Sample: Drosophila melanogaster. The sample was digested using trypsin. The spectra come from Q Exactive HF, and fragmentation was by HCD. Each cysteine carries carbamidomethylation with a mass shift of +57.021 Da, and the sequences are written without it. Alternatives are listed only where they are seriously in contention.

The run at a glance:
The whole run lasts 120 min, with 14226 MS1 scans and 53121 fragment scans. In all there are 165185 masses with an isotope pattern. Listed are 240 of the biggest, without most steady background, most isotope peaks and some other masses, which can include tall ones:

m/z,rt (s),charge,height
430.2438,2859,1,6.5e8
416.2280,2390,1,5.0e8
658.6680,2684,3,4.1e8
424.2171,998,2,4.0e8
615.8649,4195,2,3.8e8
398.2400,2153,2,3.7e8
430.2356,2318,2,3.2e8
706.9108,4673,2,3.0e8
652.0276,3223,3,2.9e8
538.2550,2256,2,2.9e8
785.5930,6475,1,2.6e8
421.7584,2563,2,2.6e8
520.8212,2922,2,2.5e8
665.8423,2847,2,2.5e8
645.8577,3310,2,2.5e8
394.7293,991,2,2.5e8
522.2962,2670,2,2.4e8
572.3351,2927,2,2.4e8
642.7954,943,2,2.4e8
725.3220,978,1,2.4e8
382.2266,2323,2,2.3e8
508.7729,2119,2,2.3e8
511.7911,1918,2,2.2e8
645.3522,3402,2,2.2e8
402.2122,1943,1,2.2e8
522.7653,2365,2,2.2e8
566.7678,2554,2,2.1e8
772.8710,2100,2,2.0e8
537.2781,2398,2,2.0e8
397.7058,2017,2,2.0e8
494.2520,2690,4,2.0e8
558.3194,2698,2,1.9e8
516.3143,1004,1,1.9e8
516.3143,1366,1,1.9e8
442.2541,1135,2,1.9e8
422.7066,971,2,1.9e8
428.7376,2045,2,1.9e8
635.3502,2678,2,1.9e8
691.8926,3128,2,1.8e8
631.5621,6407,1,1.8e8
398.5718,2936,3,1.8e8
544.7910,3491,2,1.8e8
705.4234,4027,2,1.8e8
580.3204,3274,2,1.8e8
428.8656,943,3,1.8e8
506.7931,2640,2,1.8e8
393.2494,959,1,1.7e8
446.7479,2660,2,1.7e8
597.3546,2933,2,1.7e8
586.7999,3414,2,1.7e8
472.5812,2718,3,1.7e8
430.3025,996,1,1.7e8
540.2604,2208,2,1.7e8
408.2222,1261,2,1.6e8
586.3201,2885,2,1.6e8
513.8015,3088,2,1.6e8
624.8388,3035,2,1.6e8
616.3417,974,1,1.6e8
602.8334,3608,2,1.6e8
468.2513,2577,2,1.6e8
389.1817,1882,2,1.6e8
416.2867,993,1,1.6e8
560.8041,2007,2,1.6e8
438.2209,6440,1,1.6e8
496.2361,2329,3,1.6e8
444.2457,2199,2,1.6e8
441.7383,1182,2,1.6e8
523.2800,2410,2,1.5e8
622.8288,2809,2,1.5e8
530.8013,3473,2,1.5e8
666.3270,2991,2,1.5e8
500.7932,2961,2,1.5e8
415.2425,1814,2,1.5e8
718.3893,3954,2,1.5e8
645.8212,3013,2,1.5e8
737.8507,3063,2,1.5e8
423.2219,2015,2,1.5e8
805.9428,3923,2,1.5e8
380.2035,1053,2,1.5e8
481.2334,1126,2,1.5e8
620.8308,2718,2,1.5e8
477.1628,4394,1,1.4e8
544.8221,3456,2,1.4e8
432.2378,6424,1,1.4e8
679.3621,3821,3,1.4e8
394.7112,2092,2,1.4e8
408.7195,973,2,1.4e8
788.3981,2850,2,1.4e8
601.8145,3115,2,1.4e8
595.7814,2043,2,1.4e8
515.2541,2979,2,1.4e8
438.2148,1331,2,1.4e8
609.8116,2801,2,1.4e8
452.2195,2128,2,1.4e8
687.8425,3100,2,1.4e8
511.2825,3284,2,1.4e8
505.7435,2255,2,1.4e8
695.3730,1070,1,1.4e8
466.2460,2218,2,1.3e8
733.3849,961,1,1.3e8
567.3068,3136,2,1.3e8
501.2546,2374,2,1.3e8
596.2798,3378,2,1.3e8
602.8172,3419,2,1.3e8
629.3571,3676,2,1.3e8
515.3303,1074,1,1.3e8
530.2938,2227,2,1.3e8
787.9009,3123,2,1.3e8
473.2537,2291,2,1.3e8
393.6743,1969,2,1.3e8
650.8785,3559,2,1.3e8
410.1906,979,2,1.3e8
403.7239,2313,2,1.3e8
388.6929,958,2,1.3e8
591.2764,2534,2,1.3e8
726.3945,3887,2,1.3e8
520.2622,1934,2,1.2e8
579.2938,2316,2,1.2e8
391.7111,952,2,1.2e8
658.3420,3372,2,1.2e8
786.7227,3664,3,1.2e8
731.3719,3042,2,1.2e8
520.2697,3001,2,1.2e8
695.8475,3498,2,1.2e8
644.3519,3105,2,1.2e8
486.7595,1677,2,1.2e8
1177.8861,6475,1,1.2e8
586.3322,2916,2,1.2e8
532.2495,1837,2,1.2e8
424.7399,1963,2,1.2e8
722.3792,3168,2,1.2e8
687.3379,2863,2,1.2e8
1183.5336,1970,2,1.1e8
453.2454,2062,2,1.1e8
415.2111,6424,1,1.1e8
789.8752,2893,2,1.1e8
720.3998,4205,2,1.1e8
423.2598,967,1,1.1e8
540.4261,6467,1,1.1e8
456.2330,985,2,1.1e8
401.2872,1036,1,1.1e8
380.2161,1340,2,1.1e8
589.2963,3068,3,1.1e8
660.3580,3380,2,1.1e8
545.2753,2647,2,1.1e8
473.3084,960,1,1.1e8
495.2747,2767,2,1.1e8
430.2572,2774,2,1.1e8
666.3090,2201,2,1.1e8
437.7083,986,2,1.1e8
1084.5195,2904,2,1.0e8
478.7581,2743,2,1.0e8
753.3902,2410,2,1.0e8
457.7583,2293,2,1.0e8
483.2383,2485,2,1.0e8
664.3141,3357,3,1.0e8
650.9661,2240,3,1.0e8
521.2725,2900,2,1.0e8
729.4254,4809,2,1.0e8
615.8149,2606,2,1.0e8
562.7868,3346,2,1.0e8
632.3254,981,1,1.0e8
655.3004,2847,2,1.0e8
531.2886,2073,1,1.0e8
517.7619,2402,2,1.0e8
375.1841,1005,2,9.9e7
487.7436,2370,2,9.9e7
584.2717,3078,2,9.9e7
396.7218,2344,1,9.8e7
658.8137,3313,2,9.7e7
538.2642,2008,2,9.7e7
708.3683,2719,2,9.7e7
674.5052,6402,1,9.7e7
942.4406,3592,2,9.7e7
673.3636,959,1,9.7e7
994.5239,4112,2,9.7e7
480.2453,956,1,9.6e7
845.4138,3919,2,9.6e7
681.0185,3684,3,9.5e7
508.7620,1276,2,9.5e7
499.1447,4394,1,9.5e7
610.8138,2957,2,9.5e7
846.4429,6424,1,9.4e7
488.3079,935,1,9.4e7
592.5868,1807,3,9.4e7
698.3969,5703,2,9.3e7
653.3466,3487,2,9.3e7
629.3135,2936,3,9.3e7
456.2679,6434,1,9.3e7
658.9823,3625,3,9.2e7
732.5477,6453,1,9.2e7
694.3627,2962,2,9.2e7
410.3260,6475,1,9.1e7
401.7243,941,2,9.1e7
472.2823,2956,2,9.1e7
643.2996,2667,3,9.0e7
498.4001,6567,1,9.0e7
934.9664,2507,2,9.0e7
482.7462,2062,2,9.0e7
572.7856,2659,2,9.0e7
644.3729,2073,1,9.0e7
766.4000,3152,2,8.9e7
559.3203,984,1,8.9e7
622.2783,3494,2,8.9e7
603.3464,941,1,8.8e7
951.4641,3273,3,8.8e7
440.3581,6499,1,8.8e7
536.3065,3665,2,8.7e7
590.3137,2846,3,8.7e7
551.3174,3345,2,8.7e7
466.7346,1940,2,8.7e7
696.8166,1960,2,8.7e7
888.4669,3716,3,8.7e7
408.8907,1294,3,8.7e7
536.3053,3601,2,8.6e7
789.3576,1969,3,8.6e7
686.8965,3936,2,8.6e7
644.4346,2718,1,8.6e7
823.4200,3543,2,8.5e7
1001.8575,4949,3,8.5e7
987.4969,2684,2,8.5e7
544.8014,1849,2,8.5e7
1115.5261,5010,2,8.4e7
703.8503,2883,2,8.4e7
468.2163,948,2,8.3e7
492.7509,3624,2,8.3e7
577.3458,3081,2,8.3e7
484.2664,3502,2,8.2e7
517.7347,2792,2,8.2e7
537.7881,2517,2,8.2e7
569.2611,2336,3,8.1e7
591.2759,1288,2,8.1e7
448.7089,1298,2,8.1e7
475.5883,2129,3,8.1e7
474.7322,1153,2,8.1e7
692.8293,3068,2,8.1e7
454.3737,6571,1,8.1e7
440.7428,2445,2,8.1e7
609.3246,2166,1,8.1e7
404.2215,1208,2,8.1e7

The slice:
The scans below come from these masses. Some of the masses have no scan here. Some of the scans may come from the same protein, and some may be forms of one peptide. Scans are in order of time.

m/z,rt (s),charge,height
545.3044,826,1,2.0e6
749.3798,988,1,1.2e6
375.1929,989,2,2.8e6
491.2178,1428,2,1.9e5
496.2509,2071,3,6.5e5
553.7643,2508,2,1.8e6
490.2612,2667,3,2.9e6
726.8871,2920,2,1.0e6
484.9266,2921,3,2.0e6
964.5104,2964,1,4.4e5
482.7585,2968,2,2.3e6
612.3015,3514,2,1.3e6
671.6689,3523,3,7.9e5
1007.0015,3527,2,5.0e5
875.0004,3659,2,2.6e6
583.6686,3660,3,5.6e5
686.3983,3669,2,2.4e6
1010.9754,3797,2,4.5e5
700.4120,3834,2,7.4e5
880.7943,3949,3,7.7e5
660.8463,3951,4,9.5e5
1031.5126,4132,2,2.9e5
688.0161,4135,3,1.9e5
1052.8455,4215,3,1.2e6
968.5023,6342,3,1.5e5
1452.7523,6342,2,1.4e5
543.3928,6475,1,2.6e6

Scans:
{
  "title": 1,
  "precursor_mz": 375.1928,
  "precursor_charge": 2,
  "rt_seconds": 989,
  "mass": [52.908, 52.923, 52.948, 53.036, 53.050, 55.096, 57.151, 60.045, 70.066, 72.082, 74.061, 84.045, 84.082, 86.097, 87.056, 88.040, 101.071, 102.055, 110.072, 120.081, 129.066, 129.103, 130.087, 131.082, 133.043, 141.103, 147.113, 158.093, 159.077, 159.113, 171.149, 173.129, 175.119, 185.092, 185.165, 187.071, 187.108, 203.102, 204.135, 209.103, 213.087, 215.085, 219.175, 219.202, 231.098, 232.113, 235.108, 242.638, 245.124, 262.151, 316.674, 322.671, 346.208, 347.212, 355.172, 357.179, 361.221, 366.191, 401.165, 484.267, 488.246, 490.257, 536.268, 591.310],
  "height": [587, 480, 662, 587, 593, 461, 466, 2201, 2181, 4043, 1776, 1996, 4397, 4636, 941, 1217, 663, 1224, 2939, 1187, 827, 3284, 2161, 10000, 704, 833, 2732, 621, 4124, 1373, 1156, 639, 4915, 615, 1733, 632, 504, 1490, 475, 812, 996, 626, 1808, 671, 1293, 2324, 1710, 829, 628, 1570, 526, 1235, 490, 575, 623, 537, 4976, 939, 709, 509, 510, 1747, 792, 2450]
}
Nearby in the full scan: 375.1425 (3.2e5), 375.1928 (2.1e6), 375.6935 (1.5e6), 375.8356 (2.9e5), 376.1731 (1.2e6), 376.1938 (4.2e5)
Peptide call: SATEVSR
How sure: near certain, 99%
From: Enoyl-[acyl-carrier-protein] reductase, mitochondrial (Mecr, Q9V6U9)
Annotation:
- 175.119: y1
- 262.151: y2
- 361.221: y3
- 591.310: y5
- 159.077: b2
- 158.093: y1-NH3
- 245.124: y2-NH3
- 322.671: y6-H2O++
- 60.045: a1
- 131.082: a2
- 366.191: precursor-H2O++
- 72.082: Imm-V
- 74.061: Imm-T
- 84.045: Imm-E-H2O
- 102.055: Imm-E

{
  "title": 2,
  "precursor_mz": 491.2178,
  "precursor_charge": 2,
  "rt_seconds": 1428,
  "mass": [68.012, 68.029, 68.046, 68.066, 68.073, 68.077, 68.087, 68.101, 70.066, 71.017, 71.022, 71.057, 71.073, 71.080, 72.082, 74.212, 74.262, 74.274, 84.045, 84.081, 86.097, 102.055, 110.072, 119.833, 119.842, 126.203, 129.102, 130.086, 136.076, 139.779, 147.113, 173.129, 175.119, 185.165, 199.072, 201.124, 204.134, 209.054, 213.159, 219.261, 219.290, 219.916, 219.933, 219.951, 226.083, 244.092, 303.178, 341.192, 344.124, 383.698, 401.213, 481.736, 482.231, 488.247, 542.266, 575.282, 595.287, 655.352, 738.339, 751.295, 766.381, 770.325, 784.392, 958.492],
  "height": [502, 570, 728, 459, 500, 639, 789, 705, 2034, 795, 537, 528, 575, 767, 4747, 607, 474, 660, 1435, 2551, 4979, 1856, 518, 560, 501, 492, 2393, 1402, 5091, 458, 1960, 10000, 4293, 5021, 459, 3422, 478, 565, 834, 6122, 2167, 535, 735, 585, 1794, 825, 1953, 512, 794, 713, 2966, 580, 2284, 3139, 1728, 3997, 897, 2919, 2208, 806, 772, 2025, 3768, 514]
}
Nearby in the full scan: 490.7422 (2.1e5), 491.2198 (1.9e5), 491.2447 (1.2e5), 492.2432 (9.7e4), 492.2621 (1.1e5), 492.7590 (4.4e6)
Peptide call: ENYSSPER
How sure: near certain, 99%
From: Enoyl-[acyl-carrier-protein] reductase, mitochondrial (Mecr, Q9V6U9)
Annotation:
- 175.119: y1
- 401.213: y3
- 488.247: y4
- 575.282: y5
- 738.339: y6
- 244.092: b2
- 226.083: b2-H2O
- 102.055: a1
- 70.066: Imm-P
- 84.045: Imm-E-H2O
- 136.076: Imm-Y

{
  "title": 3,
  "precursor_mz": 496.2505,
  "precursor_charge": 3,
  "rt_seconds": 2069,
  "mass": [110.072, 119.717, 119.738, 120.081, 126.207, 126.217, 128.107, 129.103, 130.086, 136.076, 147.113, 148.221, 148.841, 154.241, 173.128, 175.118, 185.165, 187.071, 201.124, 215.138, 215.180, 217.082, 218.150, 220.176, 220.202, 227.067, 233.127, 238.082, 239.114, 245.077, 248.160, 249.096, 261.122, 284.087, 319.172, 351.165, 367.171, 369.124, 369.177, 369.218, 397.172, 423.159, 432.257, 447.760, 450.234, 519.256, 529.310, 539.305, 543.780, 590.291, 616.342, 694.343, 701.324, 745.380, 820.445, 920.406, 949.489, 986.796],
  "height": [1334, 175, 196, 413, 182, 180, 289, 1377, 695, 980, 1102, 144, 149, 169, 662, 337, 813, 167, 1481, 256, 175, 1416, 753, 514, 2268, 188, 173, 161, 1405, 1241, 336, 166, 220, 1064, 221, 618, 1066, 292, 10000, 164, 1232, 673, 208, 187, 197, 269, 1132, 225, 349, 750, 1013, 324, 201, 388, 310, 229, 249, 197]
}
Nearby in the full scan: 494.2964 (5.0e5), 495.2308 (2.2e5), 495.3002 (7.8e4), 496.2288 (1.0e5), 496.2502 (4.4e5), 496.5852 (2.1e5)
Peptide call: VTAEHESAAETLTK
How sure: near certain, 99%
From: Protein nervous wreck (nwk, X2JAU8)
Annotation:
- 147.113: y1
- 248.160: y2
- 820.445: y8
- 949.489: y9
- 543.780: y10++
- 694.343: y13++
- 201.124: b2
- 129.103: y1-H2O
- 130.086: y1-NH3
- 173.128: a2
- 110.072: Imm-H

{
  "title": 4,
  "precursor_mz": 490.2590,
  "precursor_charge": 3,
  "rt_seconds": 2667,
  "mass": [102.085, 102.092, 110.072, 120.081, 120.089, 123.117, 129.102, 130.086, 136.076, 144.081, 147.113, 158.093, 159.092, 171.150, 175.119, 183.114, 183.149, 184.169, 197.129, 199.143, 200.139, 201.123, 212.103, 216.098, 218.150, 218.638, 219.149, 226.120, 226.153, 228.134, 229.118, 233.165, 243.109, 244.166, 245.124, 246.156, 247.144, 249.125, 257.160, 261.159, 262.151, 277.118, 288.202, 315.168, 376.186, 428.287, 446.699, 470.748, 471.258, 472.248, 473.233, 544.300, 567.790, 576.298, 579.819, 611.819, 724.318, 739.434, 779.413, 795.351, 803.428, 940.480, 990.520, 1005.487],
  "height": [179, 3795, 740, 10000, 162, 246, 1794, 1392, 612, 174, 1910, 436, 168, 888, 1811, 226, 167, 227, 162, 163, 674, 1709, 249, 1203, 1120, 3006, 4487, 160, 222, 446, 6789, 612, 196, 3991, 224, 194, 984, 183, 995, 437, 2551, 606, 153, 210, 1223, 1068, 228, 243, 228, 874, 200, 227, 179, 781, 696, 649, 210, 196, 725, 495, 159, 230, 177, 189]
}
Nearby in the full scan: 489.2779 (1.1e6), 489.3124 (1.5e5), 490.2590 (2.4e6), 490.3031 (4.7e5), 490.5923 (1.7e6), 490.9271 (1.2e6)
Peptide call: FVAPNHEM(ox)VPLAK
How sure: near certain, 99%
From: Enoyl-[acyl-carrier-protein] reductase, mitochondrial (Mecr, Q9V6U9)
Annotation:
- 147.113: y1
- 218.150: y2
- 428.287: y4
- 803.428: y7
- 470.748: y8++
- 576.298: y10++
- 611.819: y11++
- 247.144: b2
- 129.102: y1-H2O
- 130.086: y1-NH3
- 200.139: y2-H2O
- 201.123: y2-NH3
- 739.434: y7-CH4SO
- 544.300: y10-CH4SO++
- 567.790: y10-NH3++
- 579.819: y11-CH4SO++
- 219.149: a2
- 110.072: Imm-H
- 120.081: Imm-F

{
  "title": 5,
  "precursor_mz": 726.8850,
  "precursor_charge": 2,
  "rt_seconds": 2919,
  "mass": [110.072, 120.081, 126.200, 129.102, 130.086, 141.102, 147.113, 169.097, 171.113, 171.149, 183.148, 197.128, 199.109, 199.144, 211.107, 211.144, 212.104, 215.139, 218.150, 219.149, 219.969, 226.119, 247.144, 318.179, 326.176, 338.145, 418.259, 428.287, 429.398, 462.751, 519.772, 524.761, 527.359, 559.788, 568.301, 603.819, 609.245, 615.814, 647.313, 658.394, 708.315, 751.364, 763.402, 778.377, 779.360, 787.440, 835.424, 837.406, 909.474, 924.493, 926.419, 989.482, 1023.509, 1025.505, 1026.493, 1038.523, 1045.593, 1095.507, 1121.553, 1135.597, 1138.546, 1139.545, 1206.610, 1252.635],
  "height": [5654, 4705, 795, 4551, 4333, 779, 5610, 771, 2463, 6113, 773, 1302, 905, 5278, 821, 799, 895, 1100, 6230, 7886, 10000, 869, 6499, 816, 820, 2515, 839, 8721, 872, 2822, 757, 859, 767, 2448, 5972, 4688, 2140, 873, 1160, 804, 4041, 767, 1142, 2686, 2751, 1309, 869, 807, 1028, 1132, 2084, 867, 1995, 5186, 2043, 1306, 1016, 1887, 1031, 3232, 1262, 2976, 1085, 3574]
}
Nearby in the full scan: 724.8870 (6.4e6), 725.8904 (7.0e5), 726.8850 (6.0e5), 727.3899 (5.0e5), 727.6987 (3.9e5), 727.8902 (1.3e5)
Against scan 4, this peptide measures about 16.00 Da lighter. The peaks in common include scan 4's b2, y1, y2 and y4. Shifted by that mass, divided by the ion's charge: scan 4's y7 to 787.440, y8++ to 462.751, y10++ to 568.301, y11++ to 603.819.
Peptide call: FVAPNHEMVPLAK
How sure: near certain, 99%
From: Enoyl-[acyl-carrier-protein] reductase, mitochondrial (Mecr, Q9V6U9)
Annotation:
- 147.113: y1
- 218.150: y2
- 428.287: y4
- 527.359: y5
- 658.394: y6
- 787.440: y7
- 924.493: y8
- 462.751: y8++
- 519.772: y9++
- 1135.597: y10
- 568.301: y10++
- 603.819: y11++
- 247.144: b2
- 318.179: b3
- 926.419: b8
- 129.102: y1-H2O
- 130.086: y1-NH3
- 559.788: y10-NH3++
- 219.149: a2
- 141.102: internal-AP-CO
- 169.097: internal-AP
- 171.113: internal-VA
- 183.148: internal-PL-CO
- 197.128: internal-VP
- 211.144: internal-PL
- 212.104: internal-PN
- 609.245: internal-PNHEM
- 708.315: internal-PNHEMV
- 110.072: Imm-H
- 120.081: Imm-F

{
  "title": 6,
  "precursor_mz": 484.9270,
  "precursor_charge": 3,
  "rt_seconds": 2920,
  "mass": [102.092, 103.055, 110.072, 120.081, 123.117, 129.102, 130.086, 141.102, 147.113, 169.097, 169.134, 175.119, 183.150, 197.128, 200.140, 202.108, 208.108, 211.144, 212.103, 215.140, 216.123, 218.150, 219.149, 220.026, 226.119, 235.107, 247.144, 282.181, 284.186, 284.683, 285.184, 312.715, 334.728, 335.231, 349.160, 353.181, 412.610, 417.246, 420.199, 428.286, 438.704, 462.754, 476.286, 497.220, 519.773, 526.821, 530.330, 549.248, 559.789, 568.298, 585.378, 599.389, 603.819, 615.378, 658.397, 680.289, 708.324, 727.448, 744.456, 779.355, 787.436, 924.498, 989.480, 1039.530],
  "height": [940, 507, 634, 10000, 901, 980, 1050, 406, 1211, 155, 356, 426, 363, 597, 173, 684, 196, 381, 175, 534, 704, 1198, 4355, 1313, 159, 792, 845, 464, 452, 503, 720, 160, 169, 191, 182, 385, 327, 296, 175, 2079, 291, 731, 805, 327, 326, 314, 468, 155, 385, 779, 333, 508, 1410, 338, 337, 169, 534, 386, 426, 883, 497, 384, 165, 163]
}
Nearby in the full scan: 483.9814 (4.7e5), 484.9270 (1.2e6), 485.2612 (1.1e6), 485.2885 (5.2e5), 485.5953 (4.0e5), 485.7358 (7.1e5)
The same neutral mass as scan 5, in a different charge state and at about the same time. Recurring here: scan 5's y4, y6, y7, y8, y8++, y9++, y10++ and y11++.
Peptide call: FVAPNHEMVPLAK
How sure: near certain, 99%
From: Enoyl-[acyl-carrier-protein] reductase, mitochondrial (Mecr, Q9V6U9)
Annotation:
- 147.113: y1
- 218.150: y2
- 428.286: y4
- 658.397: y6
- 787.436: y7
- 924.498: y8
- 462.754: y8++
- 519.773: y9++
- 568.298: y10++
- 603.819: y11++
- 247.144: b2
- 129.102: y1-H2O
- 130.086: y1-NH3
- 200.140: y2-H2O
- 559.789: y10-NH3++
- 219.149: a2
- 141.102: internal-AP-CO
- 169.097: internal-AP
- 169.134: internal-VP-CO
- 183.150: internal-PL-CO
- 197.128: internal-VP
- 211.144: internal-PL
- 212.103: internal-PN
- 282.181: internal-PLA
- 349.160: internal-PNH
- 420.199: internal-APNH
- 497.220: internal-HEMV
- 110.072: Imm-H
- 120.081: Imm-F

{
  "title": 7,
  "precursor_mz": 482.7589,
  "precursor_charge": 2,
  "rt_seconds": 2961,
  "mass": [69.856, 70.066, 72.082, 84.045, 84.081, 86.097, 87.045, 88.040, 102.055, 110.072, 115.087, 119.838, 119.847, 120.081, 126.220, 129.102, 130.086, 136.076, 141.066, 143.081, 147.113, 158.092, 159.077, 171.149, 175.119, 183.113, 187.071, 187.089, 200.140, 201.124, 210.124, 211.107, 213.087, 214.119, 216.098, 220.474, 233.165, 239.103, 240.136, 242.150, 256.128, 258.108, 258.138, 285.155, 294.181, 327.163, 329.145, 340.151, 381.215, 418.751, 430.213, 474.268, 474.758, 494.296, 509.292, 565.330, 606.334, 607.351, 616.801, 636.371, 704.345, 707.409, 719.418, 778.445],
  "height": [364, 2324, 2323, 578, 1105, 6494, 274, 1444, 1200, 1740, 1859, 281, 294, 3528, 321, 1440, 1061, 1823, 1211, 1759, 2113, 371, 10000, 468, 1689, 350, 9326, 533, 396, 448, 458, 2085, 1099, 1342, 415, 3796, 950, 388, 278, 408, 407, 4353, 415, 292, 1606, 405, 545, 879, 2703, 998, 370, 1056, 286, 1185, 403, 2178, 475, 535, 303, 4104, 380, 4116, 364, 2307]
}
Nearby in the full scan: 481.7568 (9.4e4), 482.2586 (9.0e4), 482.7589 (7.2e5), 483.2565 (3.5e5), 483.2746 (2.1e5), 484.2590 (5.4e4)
Peptide call: DAAAAALSFK
How sure: near certain, 99%
From: Enoyl-[acyl-carrier-protein] reductase, mitochondrial (Mecr, Q9V6U9)
Annotation:
- 147.113: y1
- 294.181: y2
- 381.215: y3
- 494.296: y4
- 565.330: y5
- 636.371: y6
- 707.409: y7
- 778.445: y8
- 187.071: b2
- 258.108: b3
- 329.145: b4
- 129.102: y1-H2O
- 130.086: y1-NH3
- 88.040: a1
- 159.077: a2
- 115.087: internal-AA-CO
- 143.081: internal-AA
- 183.113: internal-LS-H2O
- 201.124: internal-LS
- 214.119: internal-AAA
- 285.155: internal-AAAA
- 84.081: Imm-K-NH3
- 86.097: Imm-L/I
- 120.081: Imm-F

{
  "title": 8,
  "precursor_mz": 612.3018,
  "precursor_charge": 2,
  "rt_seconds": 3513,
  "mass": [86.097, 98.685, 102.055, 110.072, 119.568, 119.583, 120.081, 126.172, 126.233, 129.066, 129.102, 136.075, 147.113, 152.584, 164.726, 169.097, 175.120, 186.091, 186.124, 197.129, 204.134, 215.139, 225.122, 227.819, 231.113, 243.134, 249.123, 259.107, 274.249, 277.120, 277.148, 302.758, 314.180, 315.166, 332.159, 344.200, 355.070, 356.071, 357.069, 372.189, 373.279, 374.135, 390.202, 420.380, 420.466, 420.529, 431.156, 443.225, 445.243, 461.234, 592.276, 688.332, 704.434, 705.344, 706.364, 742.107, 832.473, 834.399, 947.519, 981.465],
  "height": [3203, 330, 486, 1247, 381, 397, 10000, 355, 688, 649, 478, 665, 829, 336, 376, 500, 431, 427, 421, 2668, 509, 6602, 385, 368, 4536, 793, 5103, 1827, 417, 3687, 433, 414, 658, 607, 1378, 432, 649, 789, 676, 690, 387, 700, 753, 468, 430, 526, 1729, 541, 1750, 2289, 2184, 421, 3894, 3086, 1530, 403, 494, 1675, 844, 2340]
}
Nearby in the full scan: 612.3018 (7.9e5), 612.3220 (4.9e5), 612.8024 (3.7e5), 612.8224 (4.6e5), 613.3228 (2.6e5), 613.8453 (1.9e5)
Peptide call: EIFELMEQGK
How sure: near certain, 99%
From: Enoyl-[acyl-carrier-protein] reductase, mitochondrial (Mecr, Q9V6U9)
Annotation:
- 147.113: y1
- 204.134: y2
- 461.234: y4
- 592.276: y5
- 834.399: y7
- 981.465: y8
- 243.134: b2
- 390.202: b3
- 129.102: y1-H2O
- 186.124: y2-H2O
- 314.180: y3-H2O
- 315.166: y3-NH3
- 443.225: y4-H2O
- 688.332: y6-NH3
- 225.122: b2-H2O
- 372.189: b3-H2O
- 102.055: a1
- 215.139: a2
- 249.123: internal-FE-CO
- 259.107: internal-FE-H2O
- 277.120: internal-FE
- 86.097: Imm-L/I
- 120.081: Imm-F

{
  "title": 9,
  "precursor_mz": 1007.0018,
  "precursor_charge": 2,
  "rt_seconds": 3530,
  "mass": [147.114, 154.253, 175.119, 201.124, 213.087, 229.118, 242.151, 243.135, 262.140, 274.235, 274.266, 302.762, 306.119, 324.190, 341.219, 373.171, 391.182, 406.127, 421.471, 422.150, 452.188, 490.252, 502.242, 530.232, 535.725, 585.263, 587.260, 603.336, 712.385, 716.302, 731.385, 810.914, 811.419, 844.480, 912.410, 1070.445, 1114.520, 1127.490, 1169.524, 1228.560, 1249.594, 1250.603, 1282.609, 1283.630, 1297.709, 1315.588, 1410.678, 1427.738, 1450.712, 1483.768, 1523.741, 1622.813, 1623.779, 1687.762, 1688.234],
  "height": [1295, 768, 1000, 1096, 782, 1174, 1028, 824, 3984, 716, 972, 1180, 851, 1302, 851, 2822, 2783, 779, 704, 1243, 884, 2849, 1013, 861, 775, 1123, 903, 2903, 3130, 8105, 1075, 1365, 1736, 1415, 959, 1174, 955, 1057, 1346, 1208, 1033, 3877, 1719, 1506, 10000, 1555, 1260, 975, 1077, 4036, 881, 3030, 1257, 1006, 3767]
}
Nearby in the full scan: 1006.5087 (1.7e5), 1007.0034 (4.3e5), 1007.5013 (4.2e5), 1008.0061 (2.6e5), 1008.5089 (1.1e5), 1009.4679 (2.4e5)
Peptide call: YTQHGEPQEVLQLVEDK
How sure: near certain, 99%
From: Enoyl-[acyl-carrier-protein] reductase, mitochondrial (Mecr, Q9V6U9)
Annotation:
- 147.114: y1
- 262.140: y2
- 391.182: y3
- 490.252: y4
- 603.336: y5
- 731.385: y6
- 844.480: y7
- 1297.709: y11
- 1483.768: y13
- 810.914: y14++
- 530.232: b4
- 587.260: b5
- 716.302: b6
- 1070.445: b9
- 535.725: b9++
- 1169.524: b10
- 585.263: b10++
- 1282.609: b11
- 1410.678: b12
- 1523.741: b13
- 1622.813: b14
- 373.171: y3-H2O
- 502.242: a4
- 201.124: internal-EV-CO
- 229.118: internal-EV
- 242.151: internal-LQ
- 341.219: internal-VLQ
- 452.188: internal-QHGE
- 811.419: y14++ isotope

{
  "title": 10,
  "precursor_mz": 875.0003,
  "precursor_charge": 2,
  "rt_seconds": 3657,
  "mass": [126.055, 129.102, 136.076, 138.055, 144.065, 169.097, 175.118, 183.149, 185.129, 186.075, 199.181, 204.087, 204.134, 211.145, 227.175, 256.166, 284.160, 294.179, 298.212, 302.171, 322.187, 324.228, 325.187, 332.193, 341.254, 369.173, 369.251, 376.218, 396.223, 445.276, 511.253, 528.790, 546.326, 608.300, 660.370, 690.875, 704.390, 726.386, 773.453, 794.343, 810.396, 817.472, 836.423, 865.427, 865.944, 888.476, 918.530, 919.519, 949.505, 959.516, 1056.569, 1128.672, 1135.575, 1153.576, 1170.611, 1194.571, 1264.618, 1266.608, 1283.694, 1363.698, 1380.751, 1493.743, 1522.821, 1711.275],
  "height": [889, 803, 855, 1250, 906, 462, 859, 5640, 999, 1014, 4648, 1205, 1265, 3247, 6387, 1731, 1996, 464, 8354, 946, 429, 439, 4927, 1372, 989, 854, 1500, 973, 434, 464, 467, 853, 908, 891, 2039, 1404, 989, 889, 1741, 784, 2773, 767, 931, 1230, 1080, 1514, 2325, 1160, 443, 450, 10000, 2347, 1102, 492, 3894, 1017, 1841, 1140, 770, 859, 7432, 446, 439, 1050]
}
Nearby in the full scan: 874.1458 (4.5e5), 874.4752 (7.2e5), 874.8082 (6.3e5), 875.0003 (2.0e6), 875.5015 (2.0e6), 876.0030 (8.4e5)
Peptide call: ILAAPINPADINTIQGK
How sure: near certain, 99%
From: Enoyl-[acyl-carrier-protein] reductase, mitochondrial (Mecr, Q9V6U9)
Annotation:
- 204.134: y2
- 332.193: y3
- 445.276: y4
- 546.326: y5
- 660.370: y6
- 773.453: y7
- 888.476: y8
- 959.516: y9
- 1056.569: y10
- 528.790: y10++
- 1170.611: y11
- 1283.694: y12
- 1380.751: y13
- 690.875: y13++
- 1522.821: y15
- 227.175: b2
- 298.212: b3
- 369.251: b4
- 129.102: y1-H2O
- 1153.576: y11-NH3
- 199.181: a2
- 341.254: a4
- 169.097: internal-AP
- 183.149: internal-PI-CO
- 185.129: internal-LA
- 211.145: internal-PI
- 256.166: internal-LAA
- 325.187: internal-PIN
- 396.223: internal-APIN
- 511.253: internal-PADIN
- 608.300: internal-PINPAD
Looks chimeric with: VDATVEGELAEQYAVR, charge 2, m/z 875.44; its peaks: y1 175.118, y7 836.423, y8 949.505, y10 1135.575, y11 1264.618

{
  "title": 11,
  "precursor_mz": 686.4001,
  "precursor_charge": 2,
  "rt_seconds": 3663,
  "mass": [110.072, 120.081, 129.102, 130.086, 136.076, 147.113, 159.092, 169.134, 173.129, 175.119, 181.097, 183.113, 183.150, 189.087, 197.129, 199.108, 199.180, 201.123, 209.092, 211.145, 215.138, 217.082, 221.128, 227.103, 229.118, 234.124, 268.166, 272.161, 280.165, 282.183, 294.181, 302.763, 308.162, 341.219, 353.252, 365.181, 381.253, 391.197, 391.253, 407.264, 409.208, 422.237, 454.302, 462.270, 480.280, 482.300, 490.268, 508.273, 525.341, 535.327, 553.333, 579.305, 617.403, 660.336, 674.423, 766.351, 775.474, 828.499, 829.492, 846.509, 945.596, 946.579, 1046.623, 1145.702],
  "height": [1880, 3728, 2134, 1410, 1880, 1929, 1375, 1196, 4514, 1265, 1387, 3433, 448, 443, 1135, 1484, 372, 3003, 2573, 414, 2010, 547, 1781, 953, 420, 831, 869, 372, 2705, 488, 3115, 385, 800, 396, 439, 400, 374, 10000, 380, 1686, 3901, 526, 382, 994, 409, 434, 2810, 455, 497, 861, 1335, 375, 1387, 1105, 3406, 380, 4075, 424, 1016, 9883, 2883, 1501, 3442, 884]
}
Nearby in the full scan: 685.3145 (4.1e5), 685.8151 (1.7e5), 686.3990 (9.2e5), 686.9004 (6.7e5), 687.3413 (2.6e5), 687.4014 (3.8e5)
Peptide call: EPVTVATGPLIFK
How sure: near certain, 99%
From: Enoyl-[acyl-carrier-protein] reductase, mitochondrial (Mecr, Q9V6U9)
Annotation:
- 147.113: y1
- 294.181: y2
- 407.264: y3
- 617.403: y5
- 674.423: y6
- 775.474: y7
- 846.509: y8
- 1046.623: y10
- 1145.702: y11
- 227.103: b2
- 129.102: y1-H2O
- 130.086: y1-NH3
- 828.499: y8-H2O
- 209.092: b2-H2O
- 308.162: b3-H2O
- 409.208: b4-H2O
- 508.273: b5-H2O
- 199.108: a2
- 169.134: internal-PV-CO
- 173.129: internal-VT-CO
- 183.113: internal-VT-H2O
- 183.150: internal-PL-CO
- 197.129: internal-PV
- 201.123: internal-VT
- 211.145: internal-PL
- 268.166: internal-GPL
- 272.161: internal-TVA
- 120.081: Imm-F

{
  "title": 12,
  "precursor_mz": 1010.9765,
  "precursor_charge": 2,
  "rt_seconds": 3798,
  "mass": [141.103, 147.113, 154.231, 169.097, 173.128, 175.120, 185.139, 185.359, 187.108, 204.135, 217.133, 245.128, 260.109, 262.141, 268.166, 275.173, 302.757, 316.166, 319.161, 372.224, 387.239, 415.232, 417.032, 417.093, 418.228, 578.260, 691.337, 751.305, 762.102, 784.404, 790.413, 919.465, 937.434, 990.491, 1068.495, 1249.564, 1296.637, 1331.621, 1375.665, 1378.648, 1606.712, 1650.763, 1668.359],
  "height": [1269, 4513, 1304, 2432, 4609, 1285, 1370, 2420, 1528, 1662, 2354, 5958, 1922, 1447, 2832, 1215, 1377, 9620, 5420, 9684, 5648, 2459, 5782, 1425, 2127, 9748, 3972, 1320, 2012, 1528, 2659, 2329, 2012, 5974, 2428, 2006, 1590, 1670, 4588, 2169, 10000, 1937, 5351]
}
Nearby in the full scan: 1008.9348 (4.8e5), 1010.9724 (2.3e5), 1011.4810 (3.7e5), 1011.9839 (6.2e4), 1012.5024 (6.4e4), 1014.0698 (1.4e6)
Peptide call: FPAVGGNECVAEVICVGDK
How sure: near certain, 99%
From: Enoyl-[acyl-carrier-protein] reductase, mitochondrial (Mecr, Q9V6U9)
Annotation:
- 147.113: y1
- 262.141: y2
- 319.161: y3
- 418.228: y4
- 578.260: y5
- 691.337: y6
- 790.413: y7
- 919.465: y8
- 990.491: y9
- 1378.648: y12
- 1606.712: y15
- 937.434: y18++
- 245.128: b2
- 316.166: b3
- 415.232: b4
- 217.133: a2
- 387.239: a4
- 141.103: internal-PA-CO
- 169.097: internal-PA
- 268.166: internal-PAV

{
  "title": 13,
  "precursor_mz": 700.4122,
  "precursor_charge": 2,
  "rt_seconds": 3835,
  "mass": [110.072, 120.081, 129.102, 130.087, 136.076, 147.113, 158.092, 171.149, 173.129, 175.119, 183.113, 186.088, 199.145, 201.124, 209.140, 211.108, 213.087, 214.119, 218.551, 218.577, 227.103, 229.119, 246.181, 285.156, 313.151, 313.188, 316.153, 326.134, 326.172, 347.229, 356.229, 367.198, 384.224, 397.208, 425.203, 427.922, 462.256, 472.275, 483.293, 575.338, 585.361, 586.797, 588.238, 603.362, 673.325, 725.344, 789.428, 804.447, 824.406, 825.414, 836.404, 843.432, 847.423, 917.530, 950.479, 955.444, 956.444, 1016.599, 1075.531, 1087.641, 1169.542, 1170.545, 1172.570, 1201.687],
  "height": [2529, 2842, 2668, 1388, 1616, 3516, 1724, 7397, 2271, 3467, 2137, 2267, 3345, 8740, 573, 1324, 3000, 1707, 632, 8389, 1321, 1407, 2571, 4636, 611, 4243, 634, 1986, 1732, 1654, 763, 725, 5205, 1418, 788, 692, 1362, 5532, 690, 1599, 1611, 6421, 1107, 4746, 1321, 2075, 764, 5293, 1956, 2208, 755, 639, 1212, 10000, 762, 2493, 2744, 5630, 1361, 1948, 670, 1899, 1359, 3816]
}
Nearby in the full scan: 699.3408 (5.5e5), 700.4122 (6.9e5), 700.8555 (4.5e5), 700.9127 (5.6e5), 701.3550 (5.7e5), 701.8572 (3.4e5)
Peptide call: VVNAVLTQLDSLK
How sure: near certain, 99%
From: LD24646p (pch2, Q8SX76)
Annotation:
- 147.113: y1
- 347.229: y3
- 462.256: y4
- 575.338: y5
- 804.447: y7
- 917.530: y8
- 1016.599: y9
- 1087.641: y10
- 1201.687: y11
- 199.145: b2
- 313.188: b3
- 384.224: b4
- 483.293: b5
- 129.102: y1-H2O
- 130.087: y1-NH3
- 367.198: b4-NH3
- 171.149: a2
- 356.229: a4
- 285.156: internal-VNA
- 316.153: internal-LDS
Looks chimeric with: DLPDLM(ox)DIPEVK, charge 2, m/z 700.85; its peaks: b2 229.119, y2 246.181, b3 326.172, y4 472.275, y5 585.361, y7 847.423, y9 1075.531

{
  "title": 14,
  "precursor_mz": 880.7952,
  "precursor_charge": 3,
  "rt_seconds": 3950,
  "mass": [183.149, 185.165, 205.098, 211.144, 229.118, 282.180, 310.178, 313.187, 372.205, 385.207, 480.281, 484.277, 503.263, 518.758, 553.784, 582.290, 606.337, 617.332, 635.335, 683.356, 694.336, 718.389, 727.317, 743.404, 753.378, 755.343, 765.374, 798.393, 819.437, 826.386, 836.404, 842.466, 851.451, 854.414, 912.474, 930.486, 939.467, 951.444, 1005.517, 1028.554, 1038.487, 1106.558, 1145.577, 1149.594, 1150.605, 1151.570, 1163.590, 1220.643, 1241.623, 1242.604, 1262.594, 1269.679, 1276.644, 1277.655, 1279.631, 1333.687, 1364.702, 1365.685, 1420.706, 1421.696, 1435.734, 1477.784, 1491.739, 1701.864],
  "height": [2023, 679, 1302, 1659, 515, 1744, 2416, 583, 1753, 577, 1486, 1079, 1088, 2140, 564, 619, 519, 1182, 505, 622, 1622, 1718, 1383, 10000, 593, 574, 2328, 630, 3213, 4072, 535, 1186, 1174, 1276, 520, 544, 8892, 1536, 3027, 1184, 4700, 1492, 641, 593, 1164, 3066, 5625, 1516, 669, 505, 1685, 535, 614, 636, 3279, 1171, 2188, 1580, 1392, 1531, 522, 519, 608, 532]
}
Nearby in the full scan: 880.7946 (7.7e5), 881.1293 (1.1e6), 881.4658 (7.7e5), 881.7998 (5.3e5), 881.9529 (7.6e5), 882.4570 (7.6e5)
Peptide call: GFEAGQHVIPLASGLGTWTTHAVYK
How sure: near certain, 99%
From: Enoyl-[acyl-carrier-protein] reductase, mitochondrial (Mecr, Q9V6U9)
Annotation:
- 310.178: y2
- 480.281: y4
- 617.332: y5
- 718.389: y6
- 819.437: y7
- 1005.517: y8
- 503.263: y8++
- 1106.558: y9
- 553.784: y9++
- 1163.590: y10
- 582.290: y10++
- 1276.644: y11
- 1333.687: y12
- 1420.706: y13
- 1491.739: y14
- 1701.864: y16
- 851.451: y16++
- 205.098: b2
- 727.317: b7
- 826.386: b8
- 939.467: b9
- 518.758: b10++
- 1149.594: b11
- 1220.643: b12
- 1364.702: b14
- 1477.784: b15
- 1145.577: y10-H2O
- 798.393: a8
- 183.149: internal-IP-CO
- 211.144: internal-IP
- 282.180: internal-PLA
- 1277.655: y11 isotope

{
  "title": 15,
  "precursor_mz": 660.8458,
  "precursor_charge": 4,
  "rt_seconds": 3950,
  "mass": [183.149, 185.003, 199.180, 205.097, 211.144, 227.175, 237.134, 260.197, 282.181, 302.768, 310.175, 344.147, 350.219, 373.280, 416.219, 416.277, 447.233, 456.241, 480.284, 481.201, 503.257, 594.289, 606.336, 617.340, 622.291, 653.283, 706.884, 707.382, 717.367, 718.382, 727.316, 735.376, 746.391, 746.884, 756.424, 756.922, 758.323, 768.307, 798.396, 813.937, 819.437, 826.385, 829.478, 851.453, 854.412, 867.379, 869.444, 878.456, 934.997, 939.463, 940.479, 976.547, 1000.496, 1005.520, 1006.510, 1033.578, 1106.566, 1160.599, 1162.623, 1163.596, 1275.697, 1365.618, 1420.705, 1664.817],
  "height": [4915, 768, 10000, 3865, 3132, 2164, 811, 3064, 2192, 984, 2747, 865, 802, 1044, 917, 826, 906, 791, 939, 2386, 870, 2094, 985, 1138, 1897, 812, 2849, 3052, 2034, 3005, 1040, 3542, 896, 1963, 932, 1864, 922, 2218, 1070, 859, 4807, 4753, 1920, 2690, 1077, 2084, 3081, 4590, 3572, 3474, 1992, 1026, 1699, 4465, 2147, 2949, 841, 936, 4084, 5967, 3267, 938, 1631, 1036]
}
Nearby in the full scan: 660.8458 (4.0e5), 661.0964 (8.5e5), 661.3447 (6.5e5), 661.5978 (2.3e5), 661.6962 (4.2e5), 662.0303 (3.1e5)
Same neutral mass as scan 14, at another charge and at about the same time. Shared peaks include scan 14's y6, y7, y8, y8++, y9, y10, y13 and y16++.
Peptide call: GFEAGQHVIPLASGLGTWTTHAVYK
How sure: near certain, 99%
From: Enoyl-[acyl-carrier-protein] reductase, mitochondrial (Mecr, Q9V6U9)
Annotation:
- 310.175: y2
- 480.284: y4
- 617.340: y5
- 718.382: y6
- 819.437: y7
- 1005.520: y8
- 503.257: y8++
- 1106.566: y9
- 1163.596: y10
- 1420.705: y13
- 746.391: y14++
- 851.453: y16++
- 205.097: b2
- 727.316: b7
- 826.385: b8
- 939.463: b9
- 282.181: internal-PLA
- 350.219: internal-HVI

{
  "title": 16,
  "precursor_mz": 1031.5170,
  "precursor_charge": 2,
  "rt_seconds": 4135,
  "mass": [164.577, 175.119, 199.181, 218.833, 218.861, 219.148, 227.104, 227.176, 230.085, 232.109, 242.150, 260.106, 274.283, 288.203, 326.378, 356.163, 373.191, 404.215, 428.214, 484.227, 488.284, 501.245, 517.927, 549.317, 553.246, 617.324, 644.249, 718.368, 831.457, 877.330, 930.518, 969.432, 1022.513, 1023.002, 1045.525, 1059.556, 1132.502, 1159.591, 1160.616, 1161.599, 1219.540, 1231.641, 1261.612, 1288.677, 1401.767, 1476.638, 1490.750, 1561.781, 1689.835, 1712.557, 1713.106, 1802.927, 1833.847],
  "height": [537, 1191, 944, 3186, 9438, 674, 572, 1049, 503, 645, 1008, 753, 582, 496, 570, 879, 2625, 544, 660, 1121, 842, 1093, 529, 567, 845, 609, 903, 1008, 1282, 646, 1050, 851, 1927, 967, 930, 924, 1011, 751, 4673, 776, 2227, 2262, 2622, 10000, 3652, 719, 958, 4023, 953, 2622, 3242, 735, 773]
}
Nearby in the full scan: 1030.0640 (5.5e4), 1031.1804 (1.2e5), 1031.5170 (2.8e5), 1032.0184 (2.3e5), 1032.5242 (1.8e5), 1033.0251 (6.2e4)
Peptide call: QMLQCLGATEVLTEAEIR
How sure: near certain, 99%
From: Enoyl-[acyl-carrier-protein] reductase, mitochondrial (Mecr, Q9V6U9)
Annotation:
- 175.119: y1
- 288.203: y2
- 488.284: y4
- 617.324: y5
- 718.368: y6
- 831.457: y7
- 930.518: y8
- 1059.556: y9
- 1160.616: y10
- 1231.641: y11
- 1288.677: y12
- 1401.767: y13
- 1561.781: y14
- 1689.835: y15
- 1802.927: y16
- 260.106: b2
- 373.191: b3
- 501.245: b4
- 1132.502: b10
- 356.163: b3-NH3
- 484.227: b4-NH3
- 644.249: b5-NH3
- 232.109: a2
- 1022.513: precursor-H2O++
- 1023.002: precursor-NH3++
- 242.150: internal-LQ

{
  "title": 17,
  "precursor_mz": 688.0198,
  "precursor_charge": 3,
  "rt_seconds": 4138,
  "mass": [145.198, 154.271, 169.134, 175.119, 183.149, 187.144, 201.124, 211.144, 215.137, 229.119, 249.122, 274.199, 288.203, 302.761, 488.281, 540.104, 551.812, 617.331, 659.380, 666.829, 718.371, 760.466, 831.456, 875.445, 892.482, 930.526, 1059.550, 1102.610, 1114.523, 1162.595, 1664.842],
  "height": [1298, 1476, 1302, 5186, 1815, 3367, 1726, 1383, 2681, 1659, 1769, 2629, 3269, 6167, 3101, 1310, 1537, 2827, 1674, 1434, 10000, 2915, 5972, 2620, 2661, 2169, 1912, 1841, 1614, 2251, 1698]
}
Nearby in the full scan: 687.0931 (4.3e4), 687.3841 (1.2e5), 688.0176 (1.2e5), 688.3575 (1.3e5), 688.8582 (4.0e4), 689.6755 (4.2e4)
Same neutral mass as scan 16, in a different charge state and at about the same time. The peaks in common include that scan's y1, y2, y4, y5, y6, y7 and y8.
Peptide call: QMLQCLGATEVLTEAEIR
How sure: very likely, 90%
From: Enoyl-[acyl-carrier-protein] reductase, mitochondrial (Mecr, Q9V6U9)
Annotation:
- 175.119: y1
- 288.203: y2
- 488.281: y4
- 617.331: y5
- 718.371: y6
- 831.456: y7
- 930.526: y8
- 187.144: internal-LT-CO
- 201.124: internal-EV-CO
- 215.137: internal-LT
- 229.119: internal-EV

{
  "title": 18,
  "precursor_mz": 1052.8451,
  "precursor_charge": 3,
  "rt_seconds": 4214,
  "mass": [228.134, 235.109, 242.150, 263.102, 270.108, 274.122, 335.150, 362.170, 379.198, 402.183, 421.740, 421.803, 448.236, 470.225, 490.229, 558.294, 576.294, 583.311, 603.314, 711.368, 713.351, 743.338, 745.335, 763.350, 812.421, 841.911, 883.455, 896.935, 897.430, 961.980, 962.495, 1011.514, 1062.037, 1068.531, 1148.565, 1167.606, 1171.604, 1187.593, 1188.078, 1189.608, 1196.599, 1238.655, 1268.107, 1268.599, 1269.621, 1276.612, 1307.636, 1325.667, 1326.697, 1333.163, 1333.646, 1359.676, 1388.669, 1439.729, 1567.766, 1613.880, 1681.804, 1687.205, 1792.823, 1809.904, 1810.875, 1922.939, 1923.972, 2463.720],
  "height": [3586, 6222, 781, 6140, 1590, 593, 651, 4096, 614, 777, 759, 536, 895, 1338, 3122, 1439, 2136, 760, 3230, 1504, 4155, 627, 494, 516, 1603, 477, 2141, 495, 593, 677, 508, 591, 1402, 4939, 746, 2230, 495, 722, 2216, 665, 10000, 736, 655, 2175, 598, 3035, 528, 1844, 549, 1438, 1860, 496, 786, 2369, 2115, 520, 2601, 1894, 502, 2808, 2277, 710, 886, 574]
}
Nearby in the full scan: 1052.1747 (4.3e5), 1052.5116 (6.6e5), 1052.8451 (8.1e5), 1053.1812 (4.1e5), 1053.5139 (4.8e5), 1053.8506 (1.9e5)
Peptide call: DFVQLCPGDTVIQNGANSAVGQAVHQLCR picked at isotope +2
How sure: near certain, 99%
From: Enoyl-[acyl-carrier-protein] reductase, mitochondrial (Mecr, Q9V6U9)
Annotation:
- 335.150: y2
- 448.236: y3
- 576.294: y4
- 713.351: y5
- 812.421: y6
- 883.455: y7
- 1011.514: y8
- 1068.531: y9
- 1167.606: y10
- 1238.655: y11
- 1325.667: y12
- 1439.729: y13
- 1567.766: y15
- 1681.804: y16
- 1809.904: y17
- 1922.939: y18
- 961.980: y18++
- 1062.037: y20++
- 1196.599: y23++
- 1276.612: y24++
- 1333.163: y25++
- 263.102: b2
- 362.170: b3
- 490.229: b4
- 603.314: b5
- 763.350: b6
- 711.368: y13-H2O++
- 1792.823: y17-NH3
- 896.935: y17-NH3++
- 1187.593: y23-H2O++
- 1188.078: y23-NH3++
- 1268.107: y24-NH3++
- 1388.669: y26-NH3++
- 745.335: b6-H2O
- 235.109: a2
- 228.134: internal-VQ
- 242.150: internal-QL
- 270.108: internal-PGD
- 274.122: internal-LC
- 402.183: internal-QLC
- 470.225: internal-PGDTV
- 583.311: internal-PGDTVI
- 897.430: y17-NH3++ isotope
- 1268.599: y24-NH3++ isotope

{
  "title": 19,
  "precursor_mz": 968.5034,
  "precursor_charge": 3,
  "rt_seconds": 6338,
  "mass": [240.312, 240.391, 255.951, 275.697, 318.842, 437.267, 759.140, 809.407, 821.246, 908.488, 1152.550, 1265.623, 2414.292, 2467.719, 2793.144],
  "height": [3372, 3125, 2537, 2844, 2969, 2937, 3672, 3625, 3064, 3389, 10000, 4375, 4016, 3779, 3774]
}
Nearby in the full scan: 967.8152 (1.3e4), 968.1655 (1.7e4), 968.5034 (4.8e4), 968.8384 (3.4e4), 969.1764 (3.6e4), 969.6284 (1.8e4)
Peptide call: IAELVSDPNNLVCVLIDEVESLAYAR picked at isotope +1
How sure: toss-up, 60%
From: LD24646p (pch2, Q8SX76), if the peptide is right
Annotation:
- 809.407: y7
- 908.488: y8
- 1152.550: y10
- 1265.623: y11

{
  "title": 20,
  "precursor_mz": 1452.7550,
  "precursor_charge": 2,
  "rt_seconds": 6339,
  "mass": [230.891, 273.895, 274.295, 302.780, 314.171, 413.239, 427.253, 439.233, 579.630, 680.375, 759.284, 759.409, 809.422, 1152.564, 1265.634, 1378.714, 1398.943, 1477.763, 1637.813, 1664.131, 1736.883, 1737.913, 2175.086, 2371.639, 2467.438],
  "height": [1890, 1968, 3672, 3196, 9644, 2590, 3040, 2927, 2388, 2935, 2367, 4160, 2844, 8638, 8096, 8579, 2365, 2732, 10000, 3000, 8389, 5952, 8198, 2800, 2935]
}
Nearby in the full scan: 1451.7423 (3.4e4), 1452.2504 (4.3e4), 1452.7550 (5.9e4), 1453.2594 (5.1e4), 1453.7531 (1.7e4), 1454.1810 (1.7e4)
Peptide call: IAELVSDPNNLVCVLIDEVESLAYAR picked at isotope +2
How sure: very likely, 90%
From: LD24646p (pch2, Q8SX76)
Annotation:
- 680.375: y6
- 809.422: y7
- 1152.564: y10
- 1265.634: y11
- 1378.714: y12
- 1477.763: y13
- 1637.813: y14
- 1736.883: y15
- 2175.086: y19
- 314.171: b3
- 427.253: b4
- 413.239: internal-AELV

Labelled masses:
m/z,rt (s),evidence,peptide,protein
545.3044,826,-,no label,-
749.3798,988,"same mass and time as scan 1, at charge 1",SATEVSR,Mecr
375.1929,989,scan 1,SATEVSR,Mecr
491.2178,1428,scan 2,ENYSSPER,Mecr
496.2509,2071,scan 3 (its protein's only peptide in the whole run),VTAEHESAAETLTK,nwk (rests on one peptide)
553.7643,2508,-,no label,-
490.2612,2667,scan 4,FVAPNHEM(ox)VPLAK,Mecr
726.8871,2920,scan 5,FVAPNHEMVPLAK,Mecr
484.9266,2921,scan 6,FVAPNHEMVPLAK,Mecr
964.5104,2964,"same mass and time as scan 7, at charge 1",DAAAAALSFK,Mecr
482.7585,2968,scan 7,DAAAAALSFK,Mecr
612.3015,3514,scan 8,EIFELMEQGK,Mecr
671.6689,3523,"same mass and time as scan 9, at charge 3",YTQHGEPQEVLQLVEDK,Mecr
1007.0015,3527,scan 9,YTQHGEPQEVLQLVEDK,Mecr
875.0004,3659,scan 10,ILAAPINPADINTIQGK,Mecr
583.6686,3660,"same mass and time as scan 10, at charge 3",ILAAPINPADINTIQGK,Mecr
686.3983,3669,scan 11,EPVTVATGPLIFK,Mecr
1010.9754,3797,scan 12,FPAVGGNECVAEVICVGDK,Mecr
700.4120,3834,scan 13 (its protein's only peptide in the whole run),VVNAVLTQLDSLK,pch2 (rests on one peptide)
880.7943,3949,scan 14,GFEAGQHVIPLASGLGTWTTHAVYK,Mecr
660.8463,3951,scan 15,GFEAGQHVIPLASGLGTWTTHAVYK,Mecr
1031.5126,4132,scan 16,QMLQCLGATEVLTEAEIR,Mecr
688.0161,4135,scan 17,QMLQCLGATEVLTEAEIR,Mecr
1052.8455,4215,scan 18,DFVQLCPGDTVIQNGANSAVGQAVHQLCR picked at isotope +2,Mecr
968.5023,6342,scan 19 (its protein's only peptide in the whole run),IAELVSDPNNLVCVLIDEVESLAYAR picked at isotope +1 (uncertain),"pch2, if the peptide is right (rests on one peptide)"
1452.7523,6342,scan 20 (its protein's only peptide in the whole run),IAELVSDPNNLVCVLIDEVESLAYAR picked at isotope +2,pch2 (rests on one peptide)
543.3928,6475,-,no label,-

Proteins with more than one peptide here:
- Scans 1, 2, 4, 5, 6, 7, 8, 9, 10, 11, 12, 14, 15, 16, 17 and 18: 12 peptides of Enoyl-[acyl-carrier-protein] reductase, mitochondrial (Mecr, Q9V6U9). These scans cover residues 28-44, 57-73, 80-98, 101-125, 157-185, 206-223, 247-253, 270-282, 297-304, 310-332 and 335-344 of its 357 residues.
- Scans 13 and 20: 2 peptides of LD24646p (pch2, Q8SX76). These scans cover residues 230-255 and 269-281 of its 421 residues. Scan 19 may belong here too.